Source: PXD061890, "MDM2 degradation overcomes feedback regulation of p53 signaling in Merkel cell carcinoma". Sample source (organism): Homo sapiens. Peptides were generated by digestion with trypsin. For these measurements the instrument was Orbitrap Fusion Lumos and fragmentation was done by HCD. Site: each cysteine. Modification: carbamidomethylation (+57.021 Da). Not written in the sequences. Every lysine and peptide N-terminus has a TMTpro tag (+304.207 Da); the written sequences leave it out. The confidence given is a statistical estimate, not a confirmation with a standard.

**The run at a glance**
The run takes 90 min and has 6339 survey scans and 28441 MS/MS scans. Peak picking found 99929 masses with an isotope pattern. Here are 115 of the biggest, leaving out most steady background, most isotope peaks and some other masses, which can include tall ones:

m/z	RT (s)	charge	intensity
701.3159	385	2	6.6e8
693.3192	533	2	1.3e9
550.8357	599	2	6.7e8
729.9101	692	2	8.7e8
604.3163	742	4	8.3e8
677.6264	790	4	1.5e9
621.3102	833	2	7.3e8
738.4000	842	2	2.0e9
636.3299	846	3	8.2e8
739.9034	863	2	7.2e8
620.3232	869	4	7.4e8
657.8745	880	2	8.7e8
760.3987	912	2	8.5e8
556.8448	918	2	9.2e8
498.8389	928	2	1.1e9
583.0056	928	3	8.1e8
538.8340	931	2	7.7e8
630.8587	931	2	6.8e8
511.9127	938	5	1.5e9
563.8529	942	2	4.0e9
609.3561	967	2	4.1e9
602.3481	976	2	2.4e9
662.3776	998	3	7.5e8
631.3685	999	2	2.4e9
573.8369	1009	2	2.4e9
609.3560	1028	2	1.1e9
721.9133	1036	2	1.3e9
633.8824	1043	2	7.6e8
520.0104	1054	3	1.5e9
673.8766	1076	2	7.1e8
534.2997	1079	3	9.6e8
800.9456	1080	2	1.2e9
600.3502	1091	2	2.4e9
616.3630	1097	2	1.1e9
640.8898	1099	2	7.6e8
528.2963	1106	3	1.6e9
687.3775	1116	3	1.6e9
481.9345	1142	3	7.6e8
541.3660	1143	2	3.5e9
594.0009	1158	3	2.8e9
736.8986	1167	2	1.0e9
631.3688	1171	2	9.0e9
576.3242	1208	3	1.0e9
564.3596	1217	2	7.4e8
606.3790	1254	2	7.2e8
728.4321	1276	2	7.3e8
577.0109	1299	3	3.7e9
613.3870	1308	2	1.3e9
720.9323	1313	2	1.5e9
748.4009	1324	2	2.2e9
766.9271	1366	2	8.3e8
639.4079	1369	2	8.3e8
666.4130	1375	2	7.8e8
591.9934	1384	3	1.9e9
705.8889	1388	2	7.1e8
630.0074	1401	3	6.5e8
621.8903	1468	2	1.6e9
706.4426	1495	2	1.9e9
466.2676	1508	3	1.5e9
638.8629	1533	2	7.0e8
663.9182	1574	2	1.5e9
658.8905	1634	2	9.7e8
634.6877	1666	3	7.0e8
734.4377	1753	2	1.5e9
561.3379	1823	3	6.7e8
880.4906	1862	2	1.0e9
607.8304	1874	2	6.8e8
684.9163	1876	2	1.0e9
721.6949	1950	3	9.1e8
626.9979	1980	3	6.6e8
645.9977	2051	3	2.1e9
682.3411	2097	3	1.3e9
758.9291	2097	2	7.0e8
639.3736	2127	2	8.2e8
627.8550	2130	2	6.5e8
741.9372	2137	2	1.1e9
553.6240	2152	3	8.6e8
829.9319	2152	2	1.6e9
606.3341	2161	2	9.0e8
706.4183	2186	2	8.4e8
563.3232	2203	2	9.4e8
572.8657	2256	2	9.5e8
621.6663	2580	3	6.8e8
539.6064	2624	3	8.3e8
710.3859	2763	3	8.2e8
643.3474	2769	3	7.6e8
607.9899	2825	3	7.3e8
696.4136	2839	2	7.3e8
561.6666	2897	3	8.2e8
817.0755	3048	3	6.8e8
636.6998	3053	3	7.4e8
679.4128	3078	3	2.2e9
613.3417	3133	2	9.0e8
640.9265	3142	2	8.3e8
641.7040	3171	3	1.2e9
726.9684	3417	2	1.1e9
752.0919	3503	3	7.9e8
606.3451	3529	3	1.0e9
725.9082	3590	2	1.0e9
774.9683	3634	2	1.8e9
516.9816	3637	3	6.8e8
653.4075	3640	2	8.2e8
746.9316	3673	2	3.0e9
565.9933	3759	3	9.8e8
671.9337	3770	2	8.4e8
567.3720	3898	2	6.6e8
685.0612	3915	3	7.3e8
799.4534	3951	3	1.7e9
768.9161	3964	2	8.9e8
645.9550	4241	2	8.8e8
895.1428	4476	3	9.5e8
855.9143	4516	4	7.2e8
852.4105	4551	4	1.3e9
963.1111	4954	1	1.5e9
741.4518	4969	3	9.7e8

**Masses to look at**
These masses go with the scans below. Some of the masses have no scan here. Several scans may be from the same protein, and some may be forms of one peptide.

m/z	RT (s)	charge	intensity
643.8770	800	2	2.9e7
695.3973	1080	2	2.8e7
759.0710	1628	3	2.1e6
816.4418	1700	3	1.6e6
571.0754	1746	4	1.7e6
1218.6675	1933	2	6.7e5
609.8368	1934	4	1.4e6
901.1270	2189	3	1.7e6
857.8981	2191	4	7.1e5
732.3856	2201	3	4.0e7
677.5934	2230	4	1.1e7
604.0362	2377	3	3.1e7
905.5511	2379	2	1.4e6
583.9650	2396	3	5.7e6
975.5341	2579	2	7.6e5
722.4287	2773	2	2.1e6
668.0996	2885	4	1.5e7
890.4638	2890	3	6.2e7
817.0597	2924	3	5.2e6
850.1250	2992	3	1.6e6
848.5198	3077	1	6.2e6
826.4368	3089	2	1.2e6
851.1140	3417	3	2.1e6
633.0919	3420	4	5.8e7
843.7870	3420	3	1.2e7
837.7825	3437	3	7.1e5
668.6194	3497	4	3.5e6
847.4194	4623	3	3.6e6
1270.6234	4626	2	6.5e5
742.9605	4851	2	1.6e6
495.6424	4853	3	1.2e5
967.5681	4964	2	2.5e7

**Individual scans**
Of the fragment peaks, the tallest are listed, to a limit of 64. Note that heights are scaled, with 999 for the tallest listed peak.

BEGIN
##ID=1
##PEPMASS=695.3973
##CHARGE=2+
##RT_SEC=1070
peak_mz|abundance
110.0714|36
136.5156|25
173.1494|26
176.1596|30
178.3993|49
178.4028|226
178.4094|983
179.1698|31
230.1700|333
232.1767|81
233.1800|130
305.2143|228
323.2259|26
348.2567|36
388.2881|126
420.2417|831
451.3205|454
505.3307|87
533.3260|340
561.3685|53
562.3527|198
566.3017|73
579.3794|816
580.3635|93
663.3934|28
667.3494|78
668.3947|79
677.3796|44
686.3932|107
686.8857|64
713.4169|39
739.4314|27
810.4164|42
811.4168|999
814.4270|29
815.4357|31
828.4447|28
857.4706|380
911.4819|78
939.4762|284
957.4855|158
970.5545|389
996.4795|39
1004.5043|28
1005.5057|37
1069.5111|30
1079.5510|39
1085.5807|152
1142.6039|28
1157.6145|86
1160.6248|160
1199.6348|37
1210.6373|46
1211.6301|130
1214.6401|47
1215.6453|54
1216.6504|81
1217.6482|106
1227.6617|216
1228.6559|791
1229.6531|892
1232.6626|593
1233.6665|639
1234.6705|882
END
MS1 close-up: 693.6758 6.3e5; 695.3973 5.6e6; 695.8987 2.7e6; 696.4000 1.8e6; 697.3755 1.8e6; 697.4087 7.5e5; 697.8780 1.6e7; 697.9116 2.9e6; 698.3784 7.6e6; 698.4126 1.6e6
Leading candidate: no peptide assigned

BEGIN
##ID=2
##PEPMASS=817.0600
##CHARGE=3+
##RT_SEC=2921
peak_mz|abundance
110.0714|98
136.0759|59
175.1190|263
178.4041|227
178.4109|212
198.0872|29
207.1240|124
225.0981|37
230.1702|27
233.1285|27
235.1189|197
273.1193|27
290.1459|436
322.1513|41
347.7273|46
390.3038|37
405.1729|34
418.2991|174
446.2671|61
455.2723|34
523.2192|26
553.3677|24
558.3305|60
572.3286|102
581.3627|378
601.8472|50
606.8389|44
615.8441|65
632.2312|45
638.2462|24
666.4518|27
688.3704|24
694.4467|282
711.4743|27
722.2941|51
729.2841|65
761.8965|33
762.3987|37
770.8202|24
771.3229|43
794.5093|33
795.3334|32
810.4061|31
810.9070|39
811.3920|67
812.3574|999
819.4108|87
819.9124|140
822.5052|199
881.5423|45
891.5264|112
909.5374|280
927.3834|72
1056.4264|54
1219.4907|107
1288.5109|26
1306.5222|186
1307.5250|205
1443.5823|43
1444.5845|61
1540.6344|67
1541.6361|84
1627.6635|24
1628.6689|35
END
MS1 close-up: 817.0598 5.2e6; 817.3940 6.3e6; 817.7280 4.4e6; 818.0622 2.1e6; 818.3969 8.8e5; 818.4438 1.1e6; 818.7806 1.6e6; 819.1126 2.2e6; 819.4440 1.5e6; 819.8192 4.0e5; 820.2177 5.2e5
Leading candidate: LYLQSPHSYEDPYFDDR, near certain
Explained peaks: 175.12 -> y1; 290.15 -> y2; 405.17 -> y3; 812.36 -> y6; 927.38 -> y7; 1056.43 -> y8; 1219.49 -> y9; 1306.52 -> y10; 1443.58 -> y11; 722.29 -> y11^2; 1540.63 -> y12; 770.82 -> y12^2; 1627.66 -> y13; 418.30 -> b1; 581.36 -> b2; 694.45 -> b3; 822.51 -> b4; 909.54 -> b5; 572.33 -> b7^2; 615.84 -> b8^2; 761.90 -> b10^2; 819.41 -> b11^2; 273.12 -> y2-NH3; 795.33 -> y6-NH3; 1288.51 -> y10-H2O; 891.53 -> b5-H2O; 606.84 -> b8-H2O^2; 688.37 -> b9-H2O^2; 810.41 -> b11-H2O^2; 390.30 -> a1; 553.37 -> a2; 666.45 -> a3; 794.51 -> a4; 881.54 -> a5; 207.12 -> internal PH-CO; 225.10 -> internal HS; 235.12 -> internal PH; 322.15 -> internal SPH; 523.22 -> internal DPYF; 638.25 -> internal PYFDD; 729.28 -> internal PHSYED; 110.07 -> imm. H; 136.08 -> imm. Y; 762.40 -> b10^2+i; 771.32 -> y12^2+i; 810.91 -> b11-H2O^2+i; 819.91 -> b11^2+i; 1307.53 -> y10+i; 1444.58 -> y11+i; 1541.64 -> y12+i; 1628.67 -> y13+i

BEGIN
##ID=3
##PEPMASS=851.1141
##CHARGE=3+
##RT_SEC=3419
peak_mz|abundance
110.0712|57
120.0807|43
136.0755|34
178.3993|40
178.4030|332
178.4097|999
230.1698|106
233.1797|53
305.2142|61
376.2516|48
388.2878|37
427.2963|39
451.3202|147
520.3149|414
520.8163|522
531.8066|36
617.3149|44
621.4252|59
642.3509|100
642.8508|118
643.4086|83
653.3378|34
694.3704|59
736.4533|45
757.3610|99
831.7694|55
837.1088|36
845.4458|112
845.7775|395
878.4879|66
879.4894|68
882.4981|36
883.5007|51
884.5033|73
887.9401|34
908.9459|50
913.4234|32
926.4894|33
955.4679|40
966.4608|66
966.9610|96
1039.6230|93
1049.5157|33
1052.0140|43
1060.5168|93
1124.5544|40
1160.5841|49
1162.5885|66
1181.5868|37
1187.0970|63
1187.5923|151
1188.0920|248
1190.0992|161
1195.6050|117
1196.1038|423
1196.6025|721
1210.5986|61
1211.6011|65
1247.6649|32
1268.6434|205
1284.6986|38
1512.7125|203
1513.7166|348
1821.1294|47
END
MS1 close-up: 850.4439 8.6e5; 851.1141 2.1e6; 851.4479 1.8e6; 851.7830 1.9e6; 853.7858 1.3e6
Leading candidate: AGTQIENIDEDFRDGLK and a sodium ion in place of a proton (+21.982 Da), position not fixed by the fragments, toss-up
Explained peaks: 451.32 -> y1; 621.43 -> y3; 736.45 -> y4; 1039.62 -> y6; 520.31 -> y6^2; 642.35 -> y8^2; 376.25 -> b1; 926.49 -> b6; 1268.64 -> b9; 1512.71 -> b11; 845.45 -> precursor-NH3^3; 120.08 -> imm. F; 305.21 -> tag ion; 520.82 -> y6^2+i; 642.85 -> y8^2+i; 1513.72 -> b11+i

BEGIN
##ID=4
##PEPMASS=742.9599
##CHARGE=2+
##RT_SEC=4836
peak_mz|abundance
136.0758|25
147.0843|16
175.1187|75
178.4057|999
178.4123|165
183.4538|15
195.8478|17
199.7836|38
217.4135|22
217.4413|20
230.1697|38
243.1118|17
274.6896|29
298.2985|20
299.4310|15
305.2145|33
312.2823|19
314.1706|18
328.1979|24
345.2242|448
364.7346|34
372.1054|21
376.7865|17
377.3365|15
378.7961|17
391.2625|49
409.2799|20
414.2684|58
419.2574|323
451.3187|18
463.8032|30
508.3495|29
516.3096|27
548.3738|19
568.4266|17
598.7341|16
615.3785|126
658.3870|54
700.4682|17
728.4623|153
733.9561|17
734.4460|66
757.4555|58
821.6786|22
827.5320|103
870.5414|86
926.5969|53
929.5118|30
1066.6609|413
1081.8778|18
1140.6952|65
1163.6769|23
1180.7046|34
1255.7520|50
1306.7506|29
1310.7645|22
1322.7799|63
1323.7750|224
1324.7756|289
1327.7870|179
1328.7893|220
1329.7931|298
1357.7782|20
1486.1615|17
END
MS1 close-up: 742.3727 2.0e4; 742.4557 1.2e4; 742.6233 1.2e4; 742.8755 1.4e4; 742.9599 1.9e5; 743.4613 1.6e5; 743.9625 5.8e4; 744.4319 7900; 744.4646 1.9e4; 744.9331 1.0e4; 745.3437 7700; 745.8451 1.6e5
Leading candidate: NPVLVVVDLGR, near certain
Explained peaks: 175.12 -> y1; 345.22 -> y3; 658.39 -> y6; 757.46 -> y7; 870.54 -> y8; 1066.66 -> y10; 419.26 -> b1; 516.31 -> b2; 615.38 -> b3; 728.46 -> b4; 827.53 -> b5; 926.60 -> b6; 1140.70 -> b8; 328.20 -> y3-NH3; 391.26 -> a1; 700.47 -> a4; 733.96 -> precursor-H2O^2; 734.45 -> precursor-NH3^2; 314.17 -> internal VVD; 409.28 -> internal PVLV; 508.35 -> internal PVLVV; 305.21 -> tag ion

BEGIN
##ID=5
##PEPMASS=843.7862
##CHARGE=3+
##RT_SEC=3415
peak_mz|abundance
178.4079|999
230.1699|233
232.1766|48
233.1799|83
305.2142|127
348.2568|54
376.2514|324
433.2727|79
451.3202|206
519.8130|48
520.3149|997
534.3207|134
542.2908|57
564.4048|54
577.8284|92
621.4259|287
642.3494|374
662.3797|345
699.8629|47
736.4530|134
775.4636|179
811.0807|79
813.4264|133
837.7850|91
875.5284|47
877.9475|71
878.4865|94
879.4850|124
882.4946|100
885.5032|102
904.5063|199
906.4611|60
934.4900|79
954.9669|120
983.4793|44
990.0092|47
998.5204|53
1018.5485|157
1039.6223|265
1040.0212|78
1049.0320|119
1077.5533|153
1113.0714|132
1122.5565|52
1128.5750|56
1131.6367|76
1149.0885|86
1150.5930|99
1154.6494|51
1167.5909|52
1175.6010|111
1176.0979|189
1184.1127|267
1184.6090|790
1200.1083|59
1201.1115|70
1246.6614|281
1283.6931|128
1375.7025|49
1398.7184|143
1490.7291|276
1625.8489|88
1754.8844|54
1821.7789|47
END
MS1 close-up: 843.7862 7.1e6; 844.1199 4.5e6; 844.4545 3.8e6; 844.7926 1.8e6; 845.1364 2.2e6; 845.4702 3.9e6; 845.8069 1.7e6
Leading candidate: AGTQIENIDEDFRDGLK, near certain
Explained peaks: 451.32 -> y1; 564.40 -> y2; 621.43 -> y3; 736.45 -> y4; 1039.62 -> y6; 520.31 -> y6^2; 1154.65 -> y7; 577.83 -> y7^2; 1283.69 -> y8; 642.35 -> y8^2; 1398.72 -> y9; 699.86 -> y9^2; 1625.85 -> y11; 813.43 -> y11^2; 1754.88 -> y12; 877.95 -> y12^2; 934.49 -> y13^2; 998.52 -> y14^2; 1077.55 -> y16^2; 376.25 -> b1; 433.27 -> b2; 534.32 -> b3; 662.38 -> b4; 775.46 -> b5; 904.51 -> b6; 1018.55 -> b7; 1131.64 -> b8; 1246.66 -> b9; 1375.70 -> b10; 1490.73 -> b11; 954.97 -> b14^2; 983.48 -> b15^2; 1040.02 -> b16^2; 875.53 -> y5-NH3; 990.01 -> y14-NH3^2; 348.26 -> a1; 837.79 -> precursor-H2O^3; 305.21 -> tag ion

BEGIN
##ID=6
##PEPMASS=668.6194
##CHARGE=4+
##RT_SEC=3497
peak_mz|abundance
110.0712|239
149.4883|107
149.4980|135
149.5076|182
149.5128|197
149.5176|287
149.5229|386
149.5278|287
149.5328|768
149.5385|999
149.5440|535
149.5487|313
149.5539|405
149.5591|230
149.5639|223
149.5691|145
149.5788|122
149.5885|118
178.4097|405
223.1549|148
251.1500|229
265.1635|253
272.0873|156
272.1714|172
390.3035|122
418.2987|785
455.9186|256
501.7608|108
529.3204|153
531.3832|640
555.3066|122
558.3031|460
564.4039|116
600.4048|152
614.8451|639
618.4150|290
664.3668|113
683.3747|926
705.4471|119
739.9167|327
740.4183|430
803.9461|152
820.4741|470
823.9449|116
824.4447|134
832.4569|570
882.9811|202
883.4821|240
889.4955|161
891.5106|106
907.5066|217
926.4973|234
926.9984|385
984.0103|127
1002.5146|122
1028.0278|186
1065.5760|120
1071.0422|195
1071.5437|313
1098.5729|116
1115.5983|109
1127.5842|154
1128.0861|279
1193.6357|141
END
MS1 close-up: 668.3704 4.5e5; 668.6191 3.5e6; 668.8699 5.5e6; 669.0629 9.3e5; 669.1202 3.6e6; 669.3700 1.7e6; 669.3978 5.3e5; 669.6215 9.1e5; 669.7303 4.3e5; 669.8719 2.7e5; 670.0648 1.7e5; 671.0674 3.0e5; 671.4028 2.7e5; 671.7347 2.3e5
Leading candidate: IISSDSTGQLHLLMVNETRPR, near certain
Explained peaks: 272.17 -> y2; 529.32 -> y4; 265.16 -> y4^2; 1002.51 -> y8; 501.76 -> y8^2; 1115.60 -> y9; 558.30 -> y9^2; 614.85 -> y10^2; 683.37 -> y11^2; 455.92 -> y11^3; 739.92 -> y12^2; 803.95 -> y13^2; 832.46 -> y14^2; 555.31 -> y14^3; 882.98 -> y15^2; 926.50 -> y16^2; 984.01 -> y17^2; 1071.04 -> y19^2; 1127.58 -> y20^2; 418.30 -> b1; 531.38 -> b2; 618.42 -> b3; 705.45 -> b4; 820.47 -> b5; 907.51 -> b6; 1065.58 -> b8; 1193.64 -> b9; 1098.57 -> y9-NH3; 823.94 -> y14-NH3^2; 600.40 -> b3-H2O; 889.50 -> b6-H2O; 390.30 -> a1; 664.37 -> precursor-NH3^4; 223.15 -> internal LH-CO; 251.15 -> internal LH; 110.07 -> imm. H; 740.42 -> y12^2+i; 824.44 -> y14-NH3^2+i; 883.48 -> y15^2+i; 927.00 -> y16^2+i; 1071.54 -> y19^2+i; 1128.09 -> y20^2+i

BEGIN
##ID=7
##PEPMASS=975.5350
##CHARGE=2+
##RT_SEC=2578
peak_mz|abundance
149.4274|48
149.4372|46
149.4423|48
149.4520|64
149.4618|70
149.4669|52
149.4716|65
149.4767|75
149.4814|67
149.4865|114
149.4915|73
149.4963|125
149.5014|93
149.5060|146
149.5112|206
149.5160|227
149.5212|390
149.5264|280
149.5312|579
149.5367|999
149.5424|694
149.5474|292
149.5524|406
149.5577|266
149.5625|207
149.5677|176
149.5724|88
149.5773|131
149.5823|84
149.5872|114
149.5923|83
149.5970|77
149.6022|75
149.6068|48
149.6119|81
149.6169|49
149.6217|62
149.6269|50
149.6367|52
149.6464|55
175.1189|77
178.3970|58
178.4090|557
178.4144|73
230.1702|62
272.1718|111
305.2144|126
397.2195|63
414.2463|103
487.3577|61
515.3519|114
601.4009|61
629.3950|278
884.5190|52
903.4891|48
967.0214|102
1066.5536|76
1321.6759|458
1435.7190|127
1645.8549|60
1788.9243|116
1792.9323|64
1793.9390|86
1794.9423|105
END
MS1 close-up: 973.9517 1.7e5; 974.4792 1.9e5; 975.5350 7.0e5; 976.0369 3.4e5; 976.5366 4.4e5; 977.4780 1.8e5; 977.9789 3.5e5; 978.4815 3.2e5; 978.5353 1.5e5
Leading candidate: PLNPSAYSSTTLPAAR, very likely
Explained peaks: 175.12 -> y1; 414.25 -> y4; 903.49 -> y9; 1066.55 -> y10; 1321.68 -> y13; 1435.72 -> y14; 515.35 -> b2; 629.40 -> b3; 884.52 -> b6; 397.22 -> y4-NH3; 487.36 -> a2; 601.40 -> a3; 967.02 -> precursor-NH3^2; 305.21 -> tag ion

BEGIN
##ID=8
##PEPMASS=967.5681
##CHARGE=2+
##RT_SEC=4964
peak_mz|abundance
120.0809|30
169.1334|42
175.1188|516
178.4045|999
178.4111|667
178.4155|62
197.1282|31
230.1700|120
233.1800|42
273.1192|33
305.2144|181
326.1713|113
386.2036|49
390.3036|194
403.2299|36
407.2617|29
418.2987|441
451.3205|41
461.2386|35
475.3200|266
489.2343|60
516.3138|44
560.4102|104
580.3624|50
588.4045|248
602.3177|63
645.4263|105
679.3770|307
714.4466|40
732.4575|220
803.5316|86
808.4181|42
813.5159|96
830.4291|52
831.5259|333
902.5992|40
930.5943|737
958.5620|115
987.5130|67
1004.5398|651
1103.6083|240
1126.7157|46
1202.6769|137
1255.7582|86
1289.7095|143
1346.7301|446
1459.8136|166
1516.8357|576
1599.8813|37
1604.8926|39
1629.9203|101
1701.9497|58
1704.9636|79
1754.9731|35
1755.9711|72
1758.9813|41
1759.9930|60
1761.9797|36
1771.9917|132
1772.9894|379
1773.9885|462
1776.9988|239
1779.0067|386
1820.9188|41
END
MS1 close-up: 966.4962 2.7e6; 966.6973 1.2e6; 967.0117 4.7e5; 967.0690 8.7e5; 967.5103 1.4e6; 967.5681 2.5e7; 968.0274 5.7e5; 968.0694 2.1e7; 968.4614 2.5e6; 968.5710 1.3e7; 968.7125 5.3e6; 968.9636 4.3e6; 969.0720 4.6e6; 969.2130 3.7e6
Leading candidate: LGLGSVVPVEYLLDR, near certain
Explained peaks: 175.12 -> y1; 403.23 -> y3; 516.31 -> y4; 679.38 -> y5; 808.42 -> y6; 1004.54 -> y8; 1103.61 -> y9; 1202.68 -> y10; 1289.71 -> y11; 1346.73 -> y12; 1459.81 -> y13; 1516.84 -> y14; 418.30 -> b1; 475.32 -> b2; 588.40 -> b3; 645.43 -> b4; 732.46 -> b5; 831.53 -> b6; 930.59 -> b7; 1126.72 -> b9; 1255.76 -> b10; 273.12 -> y2-NH3; 386.20 -> y3-NH3; 987.51 -> y8-NH3; 714.45 -> b5-H2O; 813.52 -> b6-H2O; 390.30 -> a1; 560.41 -> a3; 803.53 -> a6; 902.60 -> a7; 958.56 -> precursor-H2O^2; 169.13 -> internal VP-CO; 197.13 -> internal VP; 326.17 -> internal PVE; 489.23 -> internal PVEY; 602.32 -> internal PVEYL; 305.21 -> tag ion

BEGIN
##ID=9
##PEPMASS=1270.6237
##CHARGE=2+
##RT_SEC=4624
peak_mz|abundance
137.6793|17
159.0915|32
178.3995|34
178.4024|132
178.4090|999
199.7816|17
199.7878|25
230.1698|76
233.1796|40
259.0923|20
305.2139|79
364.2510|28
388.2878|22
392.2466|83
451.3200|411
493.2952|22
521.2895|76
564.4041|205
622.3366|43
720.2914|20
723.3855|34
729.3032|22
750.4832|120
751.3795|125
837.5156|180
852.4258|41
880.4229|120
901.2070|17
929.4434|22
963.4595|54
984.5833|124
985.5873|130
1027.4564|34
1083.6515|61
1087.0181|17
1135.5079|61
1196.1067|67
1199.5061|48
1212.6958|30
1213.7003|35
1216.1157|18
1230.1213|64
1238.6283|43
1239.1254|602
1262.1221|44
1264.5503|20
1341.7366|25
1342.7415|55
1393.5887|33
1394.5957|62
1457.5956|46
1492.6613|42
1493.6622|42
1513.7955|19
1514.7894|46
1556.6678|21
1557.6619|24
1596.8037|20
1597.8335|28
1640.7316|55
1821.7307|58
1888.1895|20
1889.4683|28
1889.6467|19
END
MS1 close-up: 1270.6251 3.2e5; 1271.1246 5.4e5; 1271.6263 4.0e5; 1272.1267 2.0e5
Leading candidate: SETEEM[+15.9949]GDEEVFSWLK, near certain
Explained peaks: 451.32 -> y1; 564.40 -> y2; 750.48 -> y3; 837.52 -> y4; 984.58 -> y5; 1083.65 -> y6; 1212.70 -> y7; 1341.74 -> y8; 1513.80 -> y10; 392.25 -> b1; 521.29 -> b2; 622.34 -> b3; 751.38 -> b4; 880.42 -> b5; 1027.46 -> b6; 1199.51 -> b8; 1457.60 -> b10; 1556.67 -> b11; 963.46 -> b6-CH4SO; 1135.51 -> b8-CH4SO; 1264.55 -> b9-CH4SO; 1393.59 -> b10-CH4SO; 1492.66 -> b11-CH4SO; 364.25 -> a1; 493.30 -> a2; 723.39 -> a4; 852.43 -> a5; 1238.63 -> precursor-CH4SO^2; 159.09 -> imm. W; 305.21 -> tag ion; 985.59 -> y5+i; 1213.70 -> y7+i; 1493.66 -> b11-CH4SO+i; 1557.66 -> b11+i

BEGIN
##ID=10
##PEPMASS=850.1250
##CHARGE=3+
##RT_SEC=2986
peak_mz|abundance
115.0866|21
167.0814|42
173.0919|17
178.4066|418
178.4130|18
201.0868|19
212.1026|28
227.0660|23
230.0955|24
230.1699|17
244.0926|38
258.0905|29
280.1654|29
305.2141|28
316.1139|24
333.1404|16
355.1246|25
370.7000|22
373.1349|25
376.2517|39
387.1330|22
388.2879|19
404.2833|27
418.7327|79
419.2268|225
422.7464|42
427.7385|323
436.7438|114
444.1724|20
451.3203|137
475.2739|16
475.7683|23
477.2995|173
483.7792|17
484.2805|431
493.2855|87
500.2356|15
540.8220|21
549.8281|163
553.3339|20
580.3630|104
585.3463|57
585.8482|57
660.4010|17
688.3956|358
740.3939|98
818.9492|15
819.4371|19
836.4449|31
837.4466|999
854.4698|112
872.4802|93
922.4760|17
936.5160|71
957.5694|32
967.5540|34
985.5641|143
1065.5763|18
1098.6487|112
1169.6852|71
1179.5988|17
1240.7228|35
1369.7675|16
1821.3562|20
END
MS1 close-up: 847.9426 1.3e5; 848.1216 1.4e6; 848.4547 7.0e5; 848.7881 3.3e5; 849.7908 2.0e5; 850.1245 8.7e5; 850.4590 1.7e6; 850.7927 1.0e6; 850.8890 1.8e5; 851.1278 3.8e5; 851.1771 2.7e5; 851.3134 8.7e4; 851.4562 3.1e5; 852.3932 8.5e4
Leading candidate: ATPNPSLLAAEDQVPCEK, near certain
Explained peaks: 451.32 -> y1; 580.36 -> y2; 740.39 -> y3; 370.70 -> y3^2; 837.45 -> y4; 419.23 -> y4^2; 936.52 -> y5; 1179.60 -> y7; 376.25 -> b1; 477.30 -> b2; 688.40 -> b4; 872.48 -> b6; 985.56 -> b7; 1098.65 -> b8; 1169.69 -> b9; 1240.72 -> b10; 1369.77 -> b11; 819.44 -> y4-H2O; 922.48 -> y14-NH3^2; 854.47 -> b6-H2O; 967.55 -> b7-H2O; 660.40 -> a4; 957.57 -> a7; 173.09 -> internal AE-CO; 201.09 -> internal AE; 212.10 -> internal PN; 230.10 -> internal PC-CO; 244.09 -> internal DQ; 258.09 -> internal PC; 316.11 -> internal AED; 355.12 -> internal EDQ-H2O; 373.13 -> internal EDQ; 387.13 -> internal PCE; 444.17 -> internal AEDQ; 553.33 -> internal PSLLAA; 305.21 -> tag ion

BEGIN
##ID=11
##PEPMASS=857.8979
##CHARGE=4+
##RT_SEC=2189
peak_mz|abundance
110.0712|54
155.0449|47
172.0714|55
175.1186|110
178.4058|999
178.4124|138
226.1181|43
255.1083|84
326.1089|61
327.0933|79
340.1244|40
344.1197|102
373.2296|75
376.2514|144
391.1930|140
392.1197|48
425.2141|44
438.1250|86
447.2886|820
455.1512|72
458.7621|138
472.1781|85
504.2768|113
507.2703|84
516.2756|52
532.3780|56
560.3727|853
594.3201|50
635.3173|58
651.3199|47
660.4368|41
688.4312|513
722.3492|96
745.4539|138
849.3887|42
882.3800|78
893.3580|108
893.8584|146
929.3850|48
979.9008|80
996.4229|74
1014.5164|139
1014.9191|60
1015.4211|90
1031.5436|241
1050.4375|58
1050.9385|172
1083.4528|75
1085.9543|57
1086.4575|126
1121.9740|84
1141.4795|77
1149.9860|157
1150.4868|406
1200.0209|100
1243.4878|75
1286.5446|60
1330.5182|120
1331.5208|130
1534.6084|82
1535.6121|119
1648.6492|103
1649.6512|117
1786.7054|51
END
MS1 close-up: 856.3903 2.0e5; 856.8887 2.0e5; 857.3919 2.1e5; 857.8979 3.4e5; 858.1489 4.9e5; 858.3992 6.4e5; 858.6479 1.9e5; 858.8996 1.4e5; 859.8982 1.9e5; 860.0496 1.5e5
Leading candidate: AAIQGNGDVGAAAATAHNGFSCSNCSMLSER, near certain
Explained peaks: 175.12 -> y1; 391.19 -> y3; 504.28 -> y4; 635.32 -> y5; 722.35 -> y6; 882.38 -> y7; 996.42 -> y8; 1083.45 -> y9; 1243.49 -> y10; 1330.52 -> y11; 1534.61 -> y13; 1648.65 -> y14; 893.36 -> y15^2; 1014.92 -> y18^2; 1050.44 -> y19^2; 1085.95 -> y20^2; 1149.99 -> y22^2; 376.25 -> b1; 447.29 -> b2; 560.37 -> b3; 688.43 -> b4; 745.45 -> b5; 1031.54 -> b8; 1141.48 -> y22-NH3^2; 1014.52 -> b8-NH3; 532.38 -> a3; 660.44 -> a4; 172.07 -> internal GN; 344.12 -> internal GNGD; 110.07 -> imm. H; 893.86 -> y15^2+i; 1015.42 -> y18^2+i; 1086.46 -> y20^2+i; 1150.49 -> y22^2+i; 1331.52 -> y11+i; 1535.61 -> y13+i; 1649.65 -> y14+i

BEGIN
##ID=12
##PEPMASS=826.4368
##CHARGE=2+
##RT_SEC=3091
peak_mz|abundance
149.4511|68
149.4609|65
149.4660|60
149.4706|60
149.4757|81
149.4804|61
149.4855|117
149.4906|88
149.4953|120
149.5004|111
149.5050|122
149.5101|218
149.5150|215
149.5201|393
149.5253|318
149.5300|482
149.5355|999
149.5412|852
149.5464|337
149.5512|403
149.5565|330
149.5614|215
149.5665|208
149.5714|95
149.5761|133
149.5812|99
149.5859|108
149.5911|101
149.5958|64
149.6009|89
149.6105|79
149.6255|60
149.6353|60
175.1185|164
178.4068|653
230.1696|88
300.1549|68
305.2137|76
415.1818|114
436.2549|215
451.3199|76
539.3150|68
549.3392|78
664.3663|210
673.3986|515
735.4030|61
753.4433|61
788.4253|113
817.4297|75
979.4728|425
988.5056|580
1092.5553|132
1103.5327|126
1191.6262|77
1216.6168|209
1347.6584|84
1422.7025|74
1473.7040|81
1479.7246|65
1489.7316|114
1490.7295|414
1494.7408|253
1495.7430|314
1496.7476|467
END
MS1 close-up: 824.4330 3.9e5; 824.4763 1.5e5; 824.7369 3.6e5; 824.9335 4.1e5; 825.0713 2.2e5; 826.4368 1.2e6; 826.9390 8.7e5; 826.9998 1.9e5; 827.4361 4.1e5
Leading candidate: MLDAEDIVNTAR, near certain
Explained peaks: 175.12 -> y1; 673.40 -> y6; 788.43 -> y7; 988.51 -> y9; 1103.53 -> y10; 1216.62 -> y11; 436.25 -> b1; 549.34 -> b2; 664.37 -> b3; 735.40 -> b4; 979.47 -> b6; 1092.56 -> b7; 1191.63 -> b8; 817.43 -> precursor-H2O^2; 300.15 -> internal LDA; 305.21 -> tag ion

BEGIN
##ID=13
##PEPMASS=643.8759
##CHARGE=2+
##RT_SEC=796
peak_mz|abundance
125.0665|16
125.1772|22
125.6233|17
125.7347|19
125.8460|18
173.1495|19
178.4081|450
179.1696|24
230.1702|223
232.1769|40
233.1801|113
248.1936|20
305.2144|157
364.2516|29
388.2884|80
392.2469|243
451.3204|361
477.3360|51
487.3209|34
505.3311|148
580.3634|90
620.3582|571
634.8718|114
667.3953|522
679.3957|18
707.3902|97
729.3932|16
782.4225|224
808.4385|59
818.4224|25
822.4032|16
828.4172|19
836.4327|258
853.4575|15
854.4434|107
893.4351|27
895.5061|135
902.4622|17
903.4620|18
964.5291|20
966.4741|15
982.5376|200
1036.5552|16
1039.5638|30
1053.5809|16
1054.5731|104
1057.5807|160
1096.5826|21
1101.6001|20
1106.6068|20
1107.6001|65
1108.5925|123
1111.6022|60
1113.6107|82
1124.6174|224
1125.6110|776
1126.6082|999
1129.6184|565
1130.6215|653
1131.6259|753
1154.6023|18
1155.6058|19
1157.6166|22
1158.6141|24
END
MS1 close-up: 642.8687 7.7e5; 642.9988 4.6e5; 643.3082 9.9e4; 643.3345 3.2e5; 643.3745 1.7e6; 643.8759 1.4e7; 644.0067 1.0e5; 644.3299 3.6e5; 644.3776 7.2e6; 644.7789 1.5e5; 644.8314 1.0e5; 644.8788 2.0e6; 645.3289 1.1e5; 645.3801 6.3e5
Leading candidate: no peptide assigned

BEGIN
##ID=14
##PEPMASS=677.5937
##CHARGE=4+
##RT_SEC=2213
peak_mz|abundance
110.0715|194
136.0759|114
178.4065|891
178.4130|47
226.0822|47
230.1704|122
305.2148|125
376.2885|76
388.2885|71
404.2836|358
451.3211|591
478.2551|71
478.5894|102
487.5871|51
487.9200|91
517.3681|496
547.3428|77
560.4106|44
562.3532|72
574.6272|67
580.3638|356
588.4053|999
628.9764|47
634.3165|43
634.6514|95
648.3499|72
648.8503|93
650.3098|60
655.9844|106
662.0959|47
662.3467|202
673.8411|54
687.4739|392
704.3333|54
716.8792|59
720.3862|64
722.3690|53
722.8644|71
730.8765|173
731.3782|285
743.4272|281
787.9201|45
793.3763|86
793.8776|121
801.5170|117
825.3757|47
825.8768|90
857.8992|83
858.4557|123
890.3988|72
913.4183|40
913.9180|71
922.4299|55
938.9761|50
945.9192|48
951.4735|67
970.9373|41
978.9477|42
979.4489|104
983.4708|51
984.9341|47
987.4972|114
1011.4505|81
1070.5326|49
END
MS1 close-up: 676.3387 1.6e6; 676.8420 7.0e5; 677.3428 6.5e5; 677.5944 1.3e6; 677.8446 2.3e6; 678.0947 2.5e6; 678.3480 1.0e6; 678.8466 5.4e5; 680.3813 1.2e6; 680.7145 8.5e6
Leading candidate: VLAVNQENEHLM[+15.9949]EDYEK with a sodium ion in place of a proton (+21.982 Da); the site is not settled, very likely
Explained peaks: 451.32 -> y1; 580.36 -> y2; 743.43 -> y3; 858.46 -> y4; 987.50 -> y5; 825.38 -> y10^2; 404.28 -> b1; 517.37 -> b2; 588.41 -> b3; 687.47 -> b4; 801.52 -> b5; 730.88 -> b10^2; 562.35 -> y2-H2O; 1070.53 -> y6-CH4SO; 793.38 -> y10-CH4SO^2; 722.37 -> b10-NH3^2; 376.29 -> a1; 560.41 -> a3; 110.07 -> imm. H; 136.08 -> imm. Y; 305.21 -> tag ion; 722.86 -> b10-NH3^2+i; 731.38 -> b10^2+i; 793.88 -> y10-CH4SO^2+i; 825.88 -> y10^2+i

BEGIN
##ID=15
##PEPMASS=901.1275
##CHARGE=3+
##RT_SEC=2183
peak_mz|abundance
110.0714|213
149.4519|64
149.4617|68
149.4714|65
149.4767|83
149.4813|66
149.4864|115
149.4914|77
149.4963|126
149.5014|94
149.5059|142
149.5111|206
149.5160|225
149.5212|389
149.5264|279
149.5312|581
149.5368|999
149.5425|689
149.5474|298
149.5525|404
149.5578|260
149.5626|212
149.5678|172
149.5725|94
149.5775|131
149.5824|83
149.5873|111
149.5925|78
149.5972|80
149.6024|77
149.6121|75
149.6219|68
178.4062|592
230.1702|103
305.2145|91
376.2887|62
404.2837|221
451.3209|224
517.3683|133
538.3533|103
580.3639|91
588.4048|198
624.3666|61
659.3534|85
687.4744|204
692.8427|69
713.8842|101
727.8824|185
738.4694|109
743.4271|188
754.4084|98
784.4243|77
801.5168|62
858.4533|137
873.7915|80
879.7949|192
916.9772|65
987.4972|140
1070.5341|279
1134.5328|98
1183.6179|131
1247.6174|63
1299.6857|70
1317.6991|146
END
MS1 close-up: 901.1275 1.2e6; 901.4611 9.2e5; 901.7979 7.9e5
Leading candidate: unassigned

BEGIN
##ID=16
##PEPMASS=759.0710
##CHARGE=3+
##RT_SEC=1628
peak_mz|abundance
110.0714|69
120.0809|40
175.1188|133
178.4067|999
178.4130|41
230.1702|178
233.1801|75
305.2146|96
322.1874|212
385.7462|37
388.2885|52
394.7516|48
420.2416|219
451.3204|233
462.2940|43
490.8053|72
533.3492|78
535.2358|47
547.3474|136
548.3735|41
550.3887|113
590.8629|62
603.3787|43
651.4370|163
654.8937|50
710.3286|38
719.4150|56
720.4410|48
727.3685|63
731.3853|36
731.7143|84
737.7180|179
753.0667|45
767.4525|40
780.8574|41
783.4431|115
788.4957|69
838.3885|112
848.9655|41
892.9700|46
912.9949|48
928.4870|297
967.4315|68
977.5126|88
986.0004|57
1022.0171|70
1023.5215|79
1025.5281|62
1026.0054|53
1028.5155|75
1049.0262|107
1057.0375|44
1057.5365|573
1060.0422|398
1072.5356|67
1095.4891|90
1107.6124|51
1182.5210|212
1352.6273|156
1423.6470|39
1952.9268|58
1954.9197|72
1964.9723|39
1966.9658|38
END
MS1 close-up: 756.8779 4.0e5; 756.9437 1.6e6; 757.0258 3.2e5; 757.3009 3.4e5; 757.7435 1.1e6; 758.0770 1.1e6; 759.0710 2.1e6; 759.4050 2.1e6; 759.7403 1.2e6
Leading candidate: DAKGISQEQMQEFR, near certain
Explained peaks: 175.12 -> y1; 322.19 -> y2; 710.33 -> y5; 838.39 -> y6; 967.43 -> y7; 1095.49 -> y8; 1182.52 -> y9; 1352.63 -> y11; 892.97 -> y12^2; 928.49 -> y13^2; 420.24 -> b1; 462.29 -> b3^2; 490.81 -> b4^2; 547.35 -> b5^2; 590.86 -> b6^2; 654.89 -> b7^2; 719.42 -> b8^2; 783.44 -> b9^2; 848.97 -> b10^2; 912.99 -> b11^2; 977.51 -> b12^2; 753.07 -> precursor-H2O^3; 120.08 -> imm. F; 305.21 -> tag ion

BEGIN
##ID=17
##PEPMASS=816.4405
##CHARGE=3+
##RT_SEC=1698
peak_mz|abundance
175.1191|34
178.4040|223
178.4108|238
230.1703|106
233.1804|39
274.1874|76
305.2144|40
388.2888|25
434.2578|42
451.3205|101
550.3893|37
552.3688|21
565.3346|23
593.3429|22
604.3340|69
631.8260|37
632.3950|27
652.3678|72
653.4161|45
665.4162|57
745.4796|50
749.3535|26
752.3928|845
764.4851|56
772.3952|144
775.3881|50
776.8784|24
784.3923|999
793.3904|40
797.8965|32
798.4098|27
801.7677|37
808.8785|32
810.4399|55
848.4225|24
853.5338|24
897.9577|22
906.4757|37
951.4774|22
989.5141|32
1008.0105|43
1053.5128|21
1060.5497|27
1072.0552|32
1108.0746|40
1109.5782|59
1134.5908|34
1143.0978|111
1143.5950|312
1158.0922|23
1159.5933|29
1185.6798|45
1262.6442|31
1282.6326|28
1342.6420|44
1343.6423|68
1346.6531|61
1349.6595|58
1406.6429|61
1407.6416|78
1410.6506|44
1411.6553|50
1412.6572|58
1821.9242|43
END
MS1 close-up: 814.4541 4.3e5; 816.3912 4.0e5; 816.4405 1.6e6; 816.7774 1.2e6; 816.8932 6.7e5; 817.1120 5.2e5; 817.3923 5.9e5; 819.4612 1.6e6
Leading candidate: GEFKDEEETVTTK with a sodium ion in place of a proton (+21.982 Da); the site is not settled, toss-up
Explained peaks: 451.32 -> y1; 552.37 -> y2; 653.42 -> y3; 853.53 -> y5; 1262.64 -> y8; 631.83 -> y8^2; 1185.68 -> b5; 593.34 -> b5^2; 797.90 -> b8^2; 848.42 -> b9^2; 897.96 -> b10^2; 810.44 -> precursor-H2O^3; 305.21 -> tag ion

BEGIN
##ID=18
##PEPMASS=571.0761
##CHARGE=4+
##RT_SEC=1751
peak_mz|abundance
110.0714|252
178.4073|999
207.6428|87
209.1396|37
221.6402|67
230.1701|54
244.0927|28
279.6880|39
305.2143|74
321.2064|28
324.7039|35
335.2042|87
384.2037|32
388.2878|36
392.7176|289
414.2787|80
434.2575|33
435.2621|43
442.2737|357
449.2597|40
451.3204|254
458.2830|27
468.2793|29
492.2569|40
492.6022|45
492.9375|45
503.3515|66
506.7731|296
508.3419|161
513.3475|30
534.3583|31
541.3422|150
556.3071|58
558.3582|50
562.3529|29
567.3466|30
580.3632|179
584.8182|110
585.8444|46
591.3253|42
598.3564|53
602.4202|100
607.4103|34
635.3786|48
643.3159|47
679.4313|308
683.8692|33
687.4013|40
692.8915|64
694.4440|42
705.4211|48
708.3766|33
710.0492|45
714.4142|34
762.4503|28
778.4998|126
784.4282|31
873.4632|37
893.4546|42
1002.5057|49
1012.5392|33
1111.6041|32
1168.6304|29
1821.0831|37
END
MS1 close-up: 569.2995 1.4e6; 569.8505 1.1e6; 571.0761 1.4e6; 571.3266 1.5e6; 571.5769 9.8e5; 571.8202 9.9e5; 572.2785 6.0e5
Leading candidate: HVQDIDVGPTHVVEK, near certain
Explained peaks: 451.32 -> y1; 580.36 -> y2; 679.43 -> y3; 778.50 -> y4; 458.28 -> y5^2; 585.84 -> y8^2; 635.38 -> y9^2; 692.89 -> y10^2; 442.27 -> b1; 221.64 -> b1^2; 541.34 -> b2; 335.20 -> b3^2; 784.43 -> b4; 392.72 -> b4^2; 449.26 -> b5^2; 1012.54 -> b6; 506.77 -> b6^2; 1111.60 -> b7; 556.31 -> b7^2; 1168.63 -> b8; 584.82 -> b8^2; 683.87 -> b10^2; 562.35 -> y2-H2O; 384.20 -> b4-NH3^2; 414.28 -> a1; 513.35 -> a2; 244.09 -> internal QD; 110.07 -> imm. H; 305.21 -> tag ion

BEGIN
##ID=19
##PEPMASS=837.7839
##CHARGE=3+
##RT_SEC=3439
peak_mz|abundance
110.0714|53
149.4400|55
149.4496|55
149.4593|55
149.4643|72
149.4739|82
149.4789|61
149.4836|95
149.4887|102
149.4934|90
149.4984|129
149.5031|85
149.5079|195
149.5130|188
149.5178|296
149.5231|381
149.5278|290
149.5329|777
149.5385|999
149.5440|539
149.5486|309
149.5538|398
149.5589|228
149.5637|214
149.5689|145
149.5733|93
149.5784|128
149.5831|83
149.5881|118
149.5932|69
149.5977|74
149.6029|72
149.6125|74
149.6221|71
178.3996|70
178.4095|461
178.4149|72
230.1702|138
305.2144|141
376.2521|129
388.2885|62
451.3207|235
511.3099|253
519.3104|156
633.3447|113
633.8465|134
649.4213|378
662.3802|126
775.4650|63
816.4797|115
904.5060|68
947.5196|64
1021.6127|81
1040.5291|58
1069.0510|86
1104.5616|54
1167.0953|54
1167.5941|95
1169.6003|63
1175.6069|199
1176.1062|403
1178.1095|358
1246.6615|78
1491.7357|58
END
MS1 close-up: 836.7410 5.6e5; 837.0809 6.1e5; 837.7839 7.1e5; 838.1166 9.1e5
Leading candidate: AGTQIENIDEDFRD[-18.0106]GLK, long shot
Explained peaks: 451.32 -> y1; 1021.61 -> y6; 511.31 -> y6^2; 633.34 -> y8^2; 376.25 -> b1; 662.38 -> b4; 775.47 -> b5; 904.51 -> b6; 1246.66 -> b9; 305.21 -> tag ion; 633.85 -> y8^2+i

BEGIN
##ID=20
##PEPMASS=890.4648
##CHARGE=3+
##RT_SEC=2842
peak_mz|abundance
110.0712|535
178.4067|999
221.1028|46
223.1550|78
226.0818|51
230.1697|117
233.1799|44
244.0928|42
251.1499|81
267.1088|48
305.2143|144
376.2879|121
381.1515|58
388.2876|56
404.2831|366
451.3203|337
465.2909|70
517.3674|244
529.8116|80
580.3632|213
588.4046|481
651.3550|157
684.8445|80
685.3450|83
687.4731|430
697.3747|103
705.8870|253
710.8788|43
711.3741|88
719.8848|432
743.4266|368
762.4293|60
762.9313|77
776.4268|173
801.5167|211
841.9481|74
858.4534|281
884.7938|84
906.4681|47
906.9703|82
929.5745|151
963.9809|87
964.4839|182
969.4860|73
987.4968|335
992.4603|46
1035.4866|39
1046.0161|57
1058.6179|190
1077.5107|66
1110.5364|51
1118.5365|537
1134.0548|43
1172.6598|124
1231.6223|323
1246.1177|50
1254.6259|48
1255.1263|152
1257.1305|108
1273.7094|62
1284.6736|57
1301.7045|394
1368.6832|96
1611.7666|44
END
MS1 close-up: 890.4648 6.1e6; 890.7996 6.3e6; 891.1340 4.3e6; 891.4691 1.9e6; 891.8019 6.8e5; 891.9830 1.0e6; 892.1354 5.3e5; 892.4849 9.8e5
Against scan 14, this peptide measures about 37.97 Da lighter. Recurring here: that scan's b3, b4, b5, y1, y2, y3, y4 and y5.
Leading candidate: VLAVNQENEHLMEDYEK, near certain
Explained peaks: 451.32 -> y1; 580.36 -> y2; 743.43 -> y3; 858.45 -> y4; 987.50 -> y5; 1118.54 -> y6; 1231.62 -> y7; 1368.68 -> y8; 684.84 -> y8^2; 1611.77 -> y10; 404.28 -> b1; 517.37 -> b2; 588.40 -> b3; 687.47 -> b4; 801.52 -> b5; 929.57 -> b6; 1058.62 -> b7; 1172.66 -> b8; 1301.70 -> b9; 719.88 -> b10^2; 776.43 -> b11^2; 841.95 -> b12^2; 906.47 -> b13^2; 963.98 -> b14^2; 969.49 -> y5-H2O; 1284.67 -> b9-NH3; 710.88 -> b10-H2O^2; 711.37 -> b10-NH3^2; 376.29 -> a1; 1273.71 -> a9; 884.79 -> precursor-NH3^3; 223.16 -> internal HL-CO; 226.08 -> internal EN-H2O; 244.09 -> internal EN; 251.15 -> internal HL; 267.11 -> internal EH; 381.15 -> internal NEH; 110.07 -> imm. H; 305.21 -> tag ion; 685.35 -> y8^2+i; 906.97 -> b13^2+i; 964.48 -> b14^2+i

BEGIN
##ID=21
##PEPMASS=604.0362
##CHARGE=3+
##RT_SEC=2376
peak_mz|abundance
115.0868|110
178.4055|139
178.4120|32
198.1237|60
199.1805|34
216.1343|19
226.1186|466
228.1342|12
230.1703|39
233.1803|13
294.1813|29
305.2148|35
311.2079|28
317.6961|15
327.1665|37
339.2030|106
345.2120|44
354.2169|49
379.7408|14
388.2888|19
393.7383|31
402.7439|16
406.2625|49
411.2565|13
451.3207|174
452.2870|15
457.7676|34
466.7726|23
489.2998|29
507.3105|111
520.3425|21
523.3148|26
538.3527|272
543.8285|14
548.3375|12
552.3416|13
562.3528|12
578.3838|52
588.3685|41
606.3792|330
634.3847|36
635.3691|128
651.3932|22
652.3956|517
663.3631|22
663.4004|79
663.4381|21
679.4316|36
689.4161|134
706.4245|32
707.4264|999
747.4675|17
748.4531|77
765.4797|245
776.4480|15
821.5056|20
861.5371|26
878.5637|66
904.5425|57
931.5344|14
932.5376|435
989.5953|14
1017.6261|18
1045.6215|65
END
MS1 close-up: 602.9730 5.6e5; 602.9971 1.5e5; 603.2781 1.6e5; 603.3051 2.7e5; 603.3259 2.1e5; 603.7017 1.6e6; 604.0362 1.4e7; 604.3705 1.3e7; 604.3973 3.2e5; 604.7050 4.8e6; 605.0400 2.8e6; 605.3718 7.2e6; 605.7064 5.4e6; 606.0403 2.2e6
Leading candidate: TTVTPQIINSK, near certain
Explained peaks: 451.32 -> y1; 538.35 -> y2; 652.40 -> y3; 765.48 -> y4; 878.56 -> y5; 552.34 -> y7^2; 406.26 -> b1; 507.31 -> b2; 606.38 -> b3; 707.43 -> b4; 932.54 -> b6; 1045.62 -> b7; 520.34 -> y2-H2O; 634.38 -> y3-H2O; 635.37 -> y3-NH3; 317.70 -> y3-H2O^2; 747.47 -> y4-H2O; 748.45 -> y4-NH3; 861.54 -> y5-NH3; 989.60 -> y6-NH3; 543.83 -> y7-NH3^2; 489.30 -> b2-H2O; 588.37 -> b3-H2O; 689.42 -> b4-H2O; 578.38 -> a3; 679.43 -> a4; 904.54 -> a6; 1017.63 -> a7; 198.12 -> internal PQ-CO; 226.12 -> internal PQ; 228.13 -> internal IN; 327.17 -> internal TPQ; 339.20 -> internal PQI; 452.29 -> internal PQII; 305.21 -> tag ion

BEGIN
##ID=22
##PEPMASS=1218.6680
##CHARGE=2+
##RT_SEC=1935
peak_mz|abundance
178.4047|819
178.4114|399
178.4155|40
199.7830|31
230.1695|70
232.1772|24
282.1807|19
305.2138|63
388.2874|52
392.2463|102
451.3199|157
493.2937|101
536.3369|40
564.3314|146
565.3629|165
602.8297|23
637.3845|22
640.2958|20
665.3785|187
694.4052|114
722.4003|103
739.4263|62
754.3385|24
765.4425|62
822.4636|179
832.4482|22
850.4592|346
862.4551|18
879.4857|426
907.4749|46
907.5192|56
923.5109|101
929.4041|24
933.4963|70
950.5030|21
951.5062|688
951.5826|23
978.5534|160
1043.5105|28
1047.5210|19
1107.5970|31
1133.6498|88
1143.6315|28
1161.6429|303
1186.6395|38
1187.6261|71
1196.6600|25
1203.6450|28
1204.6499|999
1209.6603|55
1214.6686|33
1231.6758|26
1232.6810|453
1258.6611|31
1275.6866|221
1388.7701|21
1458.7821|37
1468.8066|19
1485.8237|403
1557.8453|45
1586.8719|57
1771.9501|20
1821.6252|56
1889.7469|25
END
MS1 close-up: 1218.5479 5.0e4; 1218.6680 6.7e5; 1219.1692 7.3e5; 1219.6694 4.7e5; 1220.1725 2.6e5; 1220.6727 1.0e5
Leading candidate: STATGQTPLAPEVGGAENK, near certain
Explained peaks: 451.32 -> y1; 565.36 -> y2; 694.41 -> y3; 765.44 -> y4; 822.46 -> y5; 879.49 -> y6; 978.55 -> y7; 1107.60 -> y8; 1204.65 -> y9; 602.83 -> y9^2; 1275.69 -> y10; 1388.77 -> y11; 1485.82 -> y12; 1586.87 -> y13; 1771.95 -> y15; 392.25 -> b1; 493.29 -> b2; 564.33 -> b3; 665.38 -> b4; 722.40 -> b5; 850.46 -> b6; 951.51 -> b7; 1161.64 -> b9; 1232.68 -> b10; 1458.78 -> b12; 1557.85 -> b13; 862.46 -> y6-NH3; 1186.64 -> y9-H2O; 1187.63 -> y9-NH3; 1258.66 -> y10-NH3; 1468.81 -> y12-NH3; 832.45 -> b6-H2O; 933.50 -> b7-H2O; 1143.63 -> b9-H2O; 1214.67 -> b10-H2O; 536.34 -> a3; 637.38 -> a4; 923.51 -> a7; 1133.65 -> a9; 1209.66 -> precursor-H2O^2; 282.18 -> internal PLA; 305.21 -> tag ion

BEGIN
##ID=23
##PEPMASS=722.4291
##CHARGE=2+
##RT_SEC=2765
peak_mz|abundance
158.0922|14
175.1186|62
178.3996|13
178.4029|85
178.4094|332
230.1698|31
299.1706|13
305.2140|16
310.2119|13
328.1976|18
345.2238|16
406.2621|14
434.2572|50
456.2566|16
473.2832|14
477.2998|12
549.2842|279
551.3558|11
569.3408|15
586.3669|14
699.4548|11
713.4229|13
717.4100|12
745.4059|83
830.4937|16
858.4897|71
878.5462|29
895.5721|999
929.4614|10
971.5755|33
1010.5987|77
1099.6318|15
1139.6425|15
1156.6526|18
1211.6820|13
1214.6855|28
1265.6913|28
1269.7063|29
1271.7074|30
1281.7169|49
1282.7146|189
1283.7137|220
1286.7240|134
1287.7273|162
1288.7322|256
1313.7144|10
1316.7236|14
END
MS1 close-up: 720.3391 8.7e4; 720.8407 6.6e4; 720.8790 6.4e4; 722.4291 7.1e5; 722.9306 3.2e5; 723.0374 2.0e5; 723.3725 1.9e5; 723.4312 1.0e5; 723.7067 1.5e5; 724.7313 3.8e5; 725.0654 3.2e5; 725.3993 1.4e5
Leading candidate: EDPVLLQGIR, near certain
Explained peaks: 175.12 -> y1; 345.22 -> y3; 473.28 -> y4; 586.37 -> y5; 699.45 -> y6; 895.57 -> y8; 1010.60 -> y9; 434.26 -> b1; 549.28 -> b2; 745.41 -> b4; 858.49 -> b5; 971.58 -> b6; 1099.63 -> b7; 1156.65 -> b8; 158.09 -> y1-NH3; 328.20 -> y3-NH3; 456.26 -> y4-NH3; 569.34 -> y5-NH3; 878.55 -> y8-NH3; 406.26 -> a1; 717.41 -> a4; 830.49 -> a5; 713.42 -> precursor-H2O^2; 299.17 -> internal LQG; 310.21 -> internal PVL; 551.36 -> internal PVLLQ; 305.21 -> tag ion

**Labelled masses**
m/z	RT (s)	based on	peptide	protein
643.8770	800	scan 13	unknown	-
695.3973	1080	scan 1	unknown	-
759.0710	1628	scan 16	DAKGISQEQMQEFR	ACTN4
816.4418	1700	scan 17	GEFKDEEETVTTK, carrying a sodium ion in place of a proton (+21.982 Da) at an undetermined site (only a guess)	CLINT1, if the peptide is right
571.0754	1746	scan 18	HVQDIDVGPTHVVEK	VPS13D
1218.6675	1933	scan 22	STATGQTPLAPEVGGAENK	KDM3B
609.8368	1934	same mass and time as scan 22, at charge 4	STATGQTPLAPEVGGAENK	KDM3B
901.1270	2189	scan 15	unknown	-
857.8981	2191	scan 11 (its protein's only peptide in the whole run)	AAIQGNGDVGAAAATAHNGFSCSNCSMLSER	SUN1 (rests on one peptide)
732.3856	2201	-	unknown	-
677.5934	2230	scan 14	VLAVNQENEHLM[+15.9949]EDYEK and a sodium ion in place of a proton (+21.982 Da), position not fixed by the fragments	ACTN4
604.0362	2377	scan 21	TTVTPQIINSK	ACTN4
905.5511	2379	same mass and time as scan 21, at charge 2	TTVTPQIINSK	ACTN4
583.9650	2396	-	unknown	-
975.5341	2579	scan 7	PLNPSAYSSTTLPAAR	PKP4
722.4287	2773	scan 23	EDPVLLQGIR	KDM3B
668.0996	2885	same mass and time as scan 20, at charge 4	VLAVNQENEHLMEDYEK	ACTN4
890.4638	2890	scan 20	VLAVNQENEHLMEDYEK	ACTN4
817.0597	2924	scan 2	LYLQSPHSYEDPYFDDR	PKP4
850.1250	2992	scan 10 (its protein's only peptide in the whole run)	ATPNPSLLAAEDQVPCEK	POLH (rests on one peptide)
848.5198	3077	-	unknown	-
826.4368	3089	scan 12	MLDAEDIVNTAR	ACTN4
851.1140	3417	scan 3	AGTQIENIDEDFRDGLK, carrying a sodium ion in place of a proton (+21.982 Da) at an undetermined site (only a guess)	ACTN4, if the peptide is right
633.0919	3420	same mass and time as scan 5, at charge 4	AGTQIENIDEDFRDGLK	ACTN4
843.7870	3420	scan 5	AGTQIENIDEDFRDGLK	ACTN4
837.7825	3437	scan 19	AGTQIENIDEDFRD[-18.0106]GLK (only a guess)	ACTN4, if the peptide is right
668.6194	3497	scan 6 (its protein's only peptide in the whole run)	IISSDSTGQLHLLMVNETRPR	DPH7 (rests on one peptide)
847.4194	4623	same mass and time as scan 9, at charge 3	SETEEM[+15.9949]GDEEVFSWLK	KDM3B
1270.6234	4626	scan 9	SETEEM[+15.9949]GDEEVFSWLK	KDM3B
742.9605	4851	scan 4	NPVLVVVDLGR	VPS13D
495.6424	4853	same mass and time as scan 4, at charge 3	NPVLVVVDLGR	VPS13D
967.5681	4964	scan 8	LGLGSVVPVEYLLDR	KDM3B

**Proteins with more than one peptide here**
- Scans 2 and 7: 2 peptides of Plakophilin-4 (PKP4, Q99569). These scans cover residues 255-270 and 1131-1147 of its 1192 residues.
- Scans 4 and 18: 2 peptides of Intermembrane lipid transfer protein VPS13D (VPS13D, Q5THJ4). These scans cover residues 728-738 and 837-851 of its 4388 residues.
- Scans 5, 12, 14, 16, 20 and 21: 5 peptides of Alpha-actinin-4 (ACTN4, O43707). These scans cover residues 67-83, 240-251, 284-300, 612-622 and 758-771 of its 911 residues. Scans 3 and 19 may belong here too.
- Scans 8, 9, 22 and 23: 4 peptides of Lysine-specific demethylase 3B (KDM3B, Q7LBC6). These scans cover residues 102-111, 129-143, 386-404 and 1066-1081 of its 1761 residues.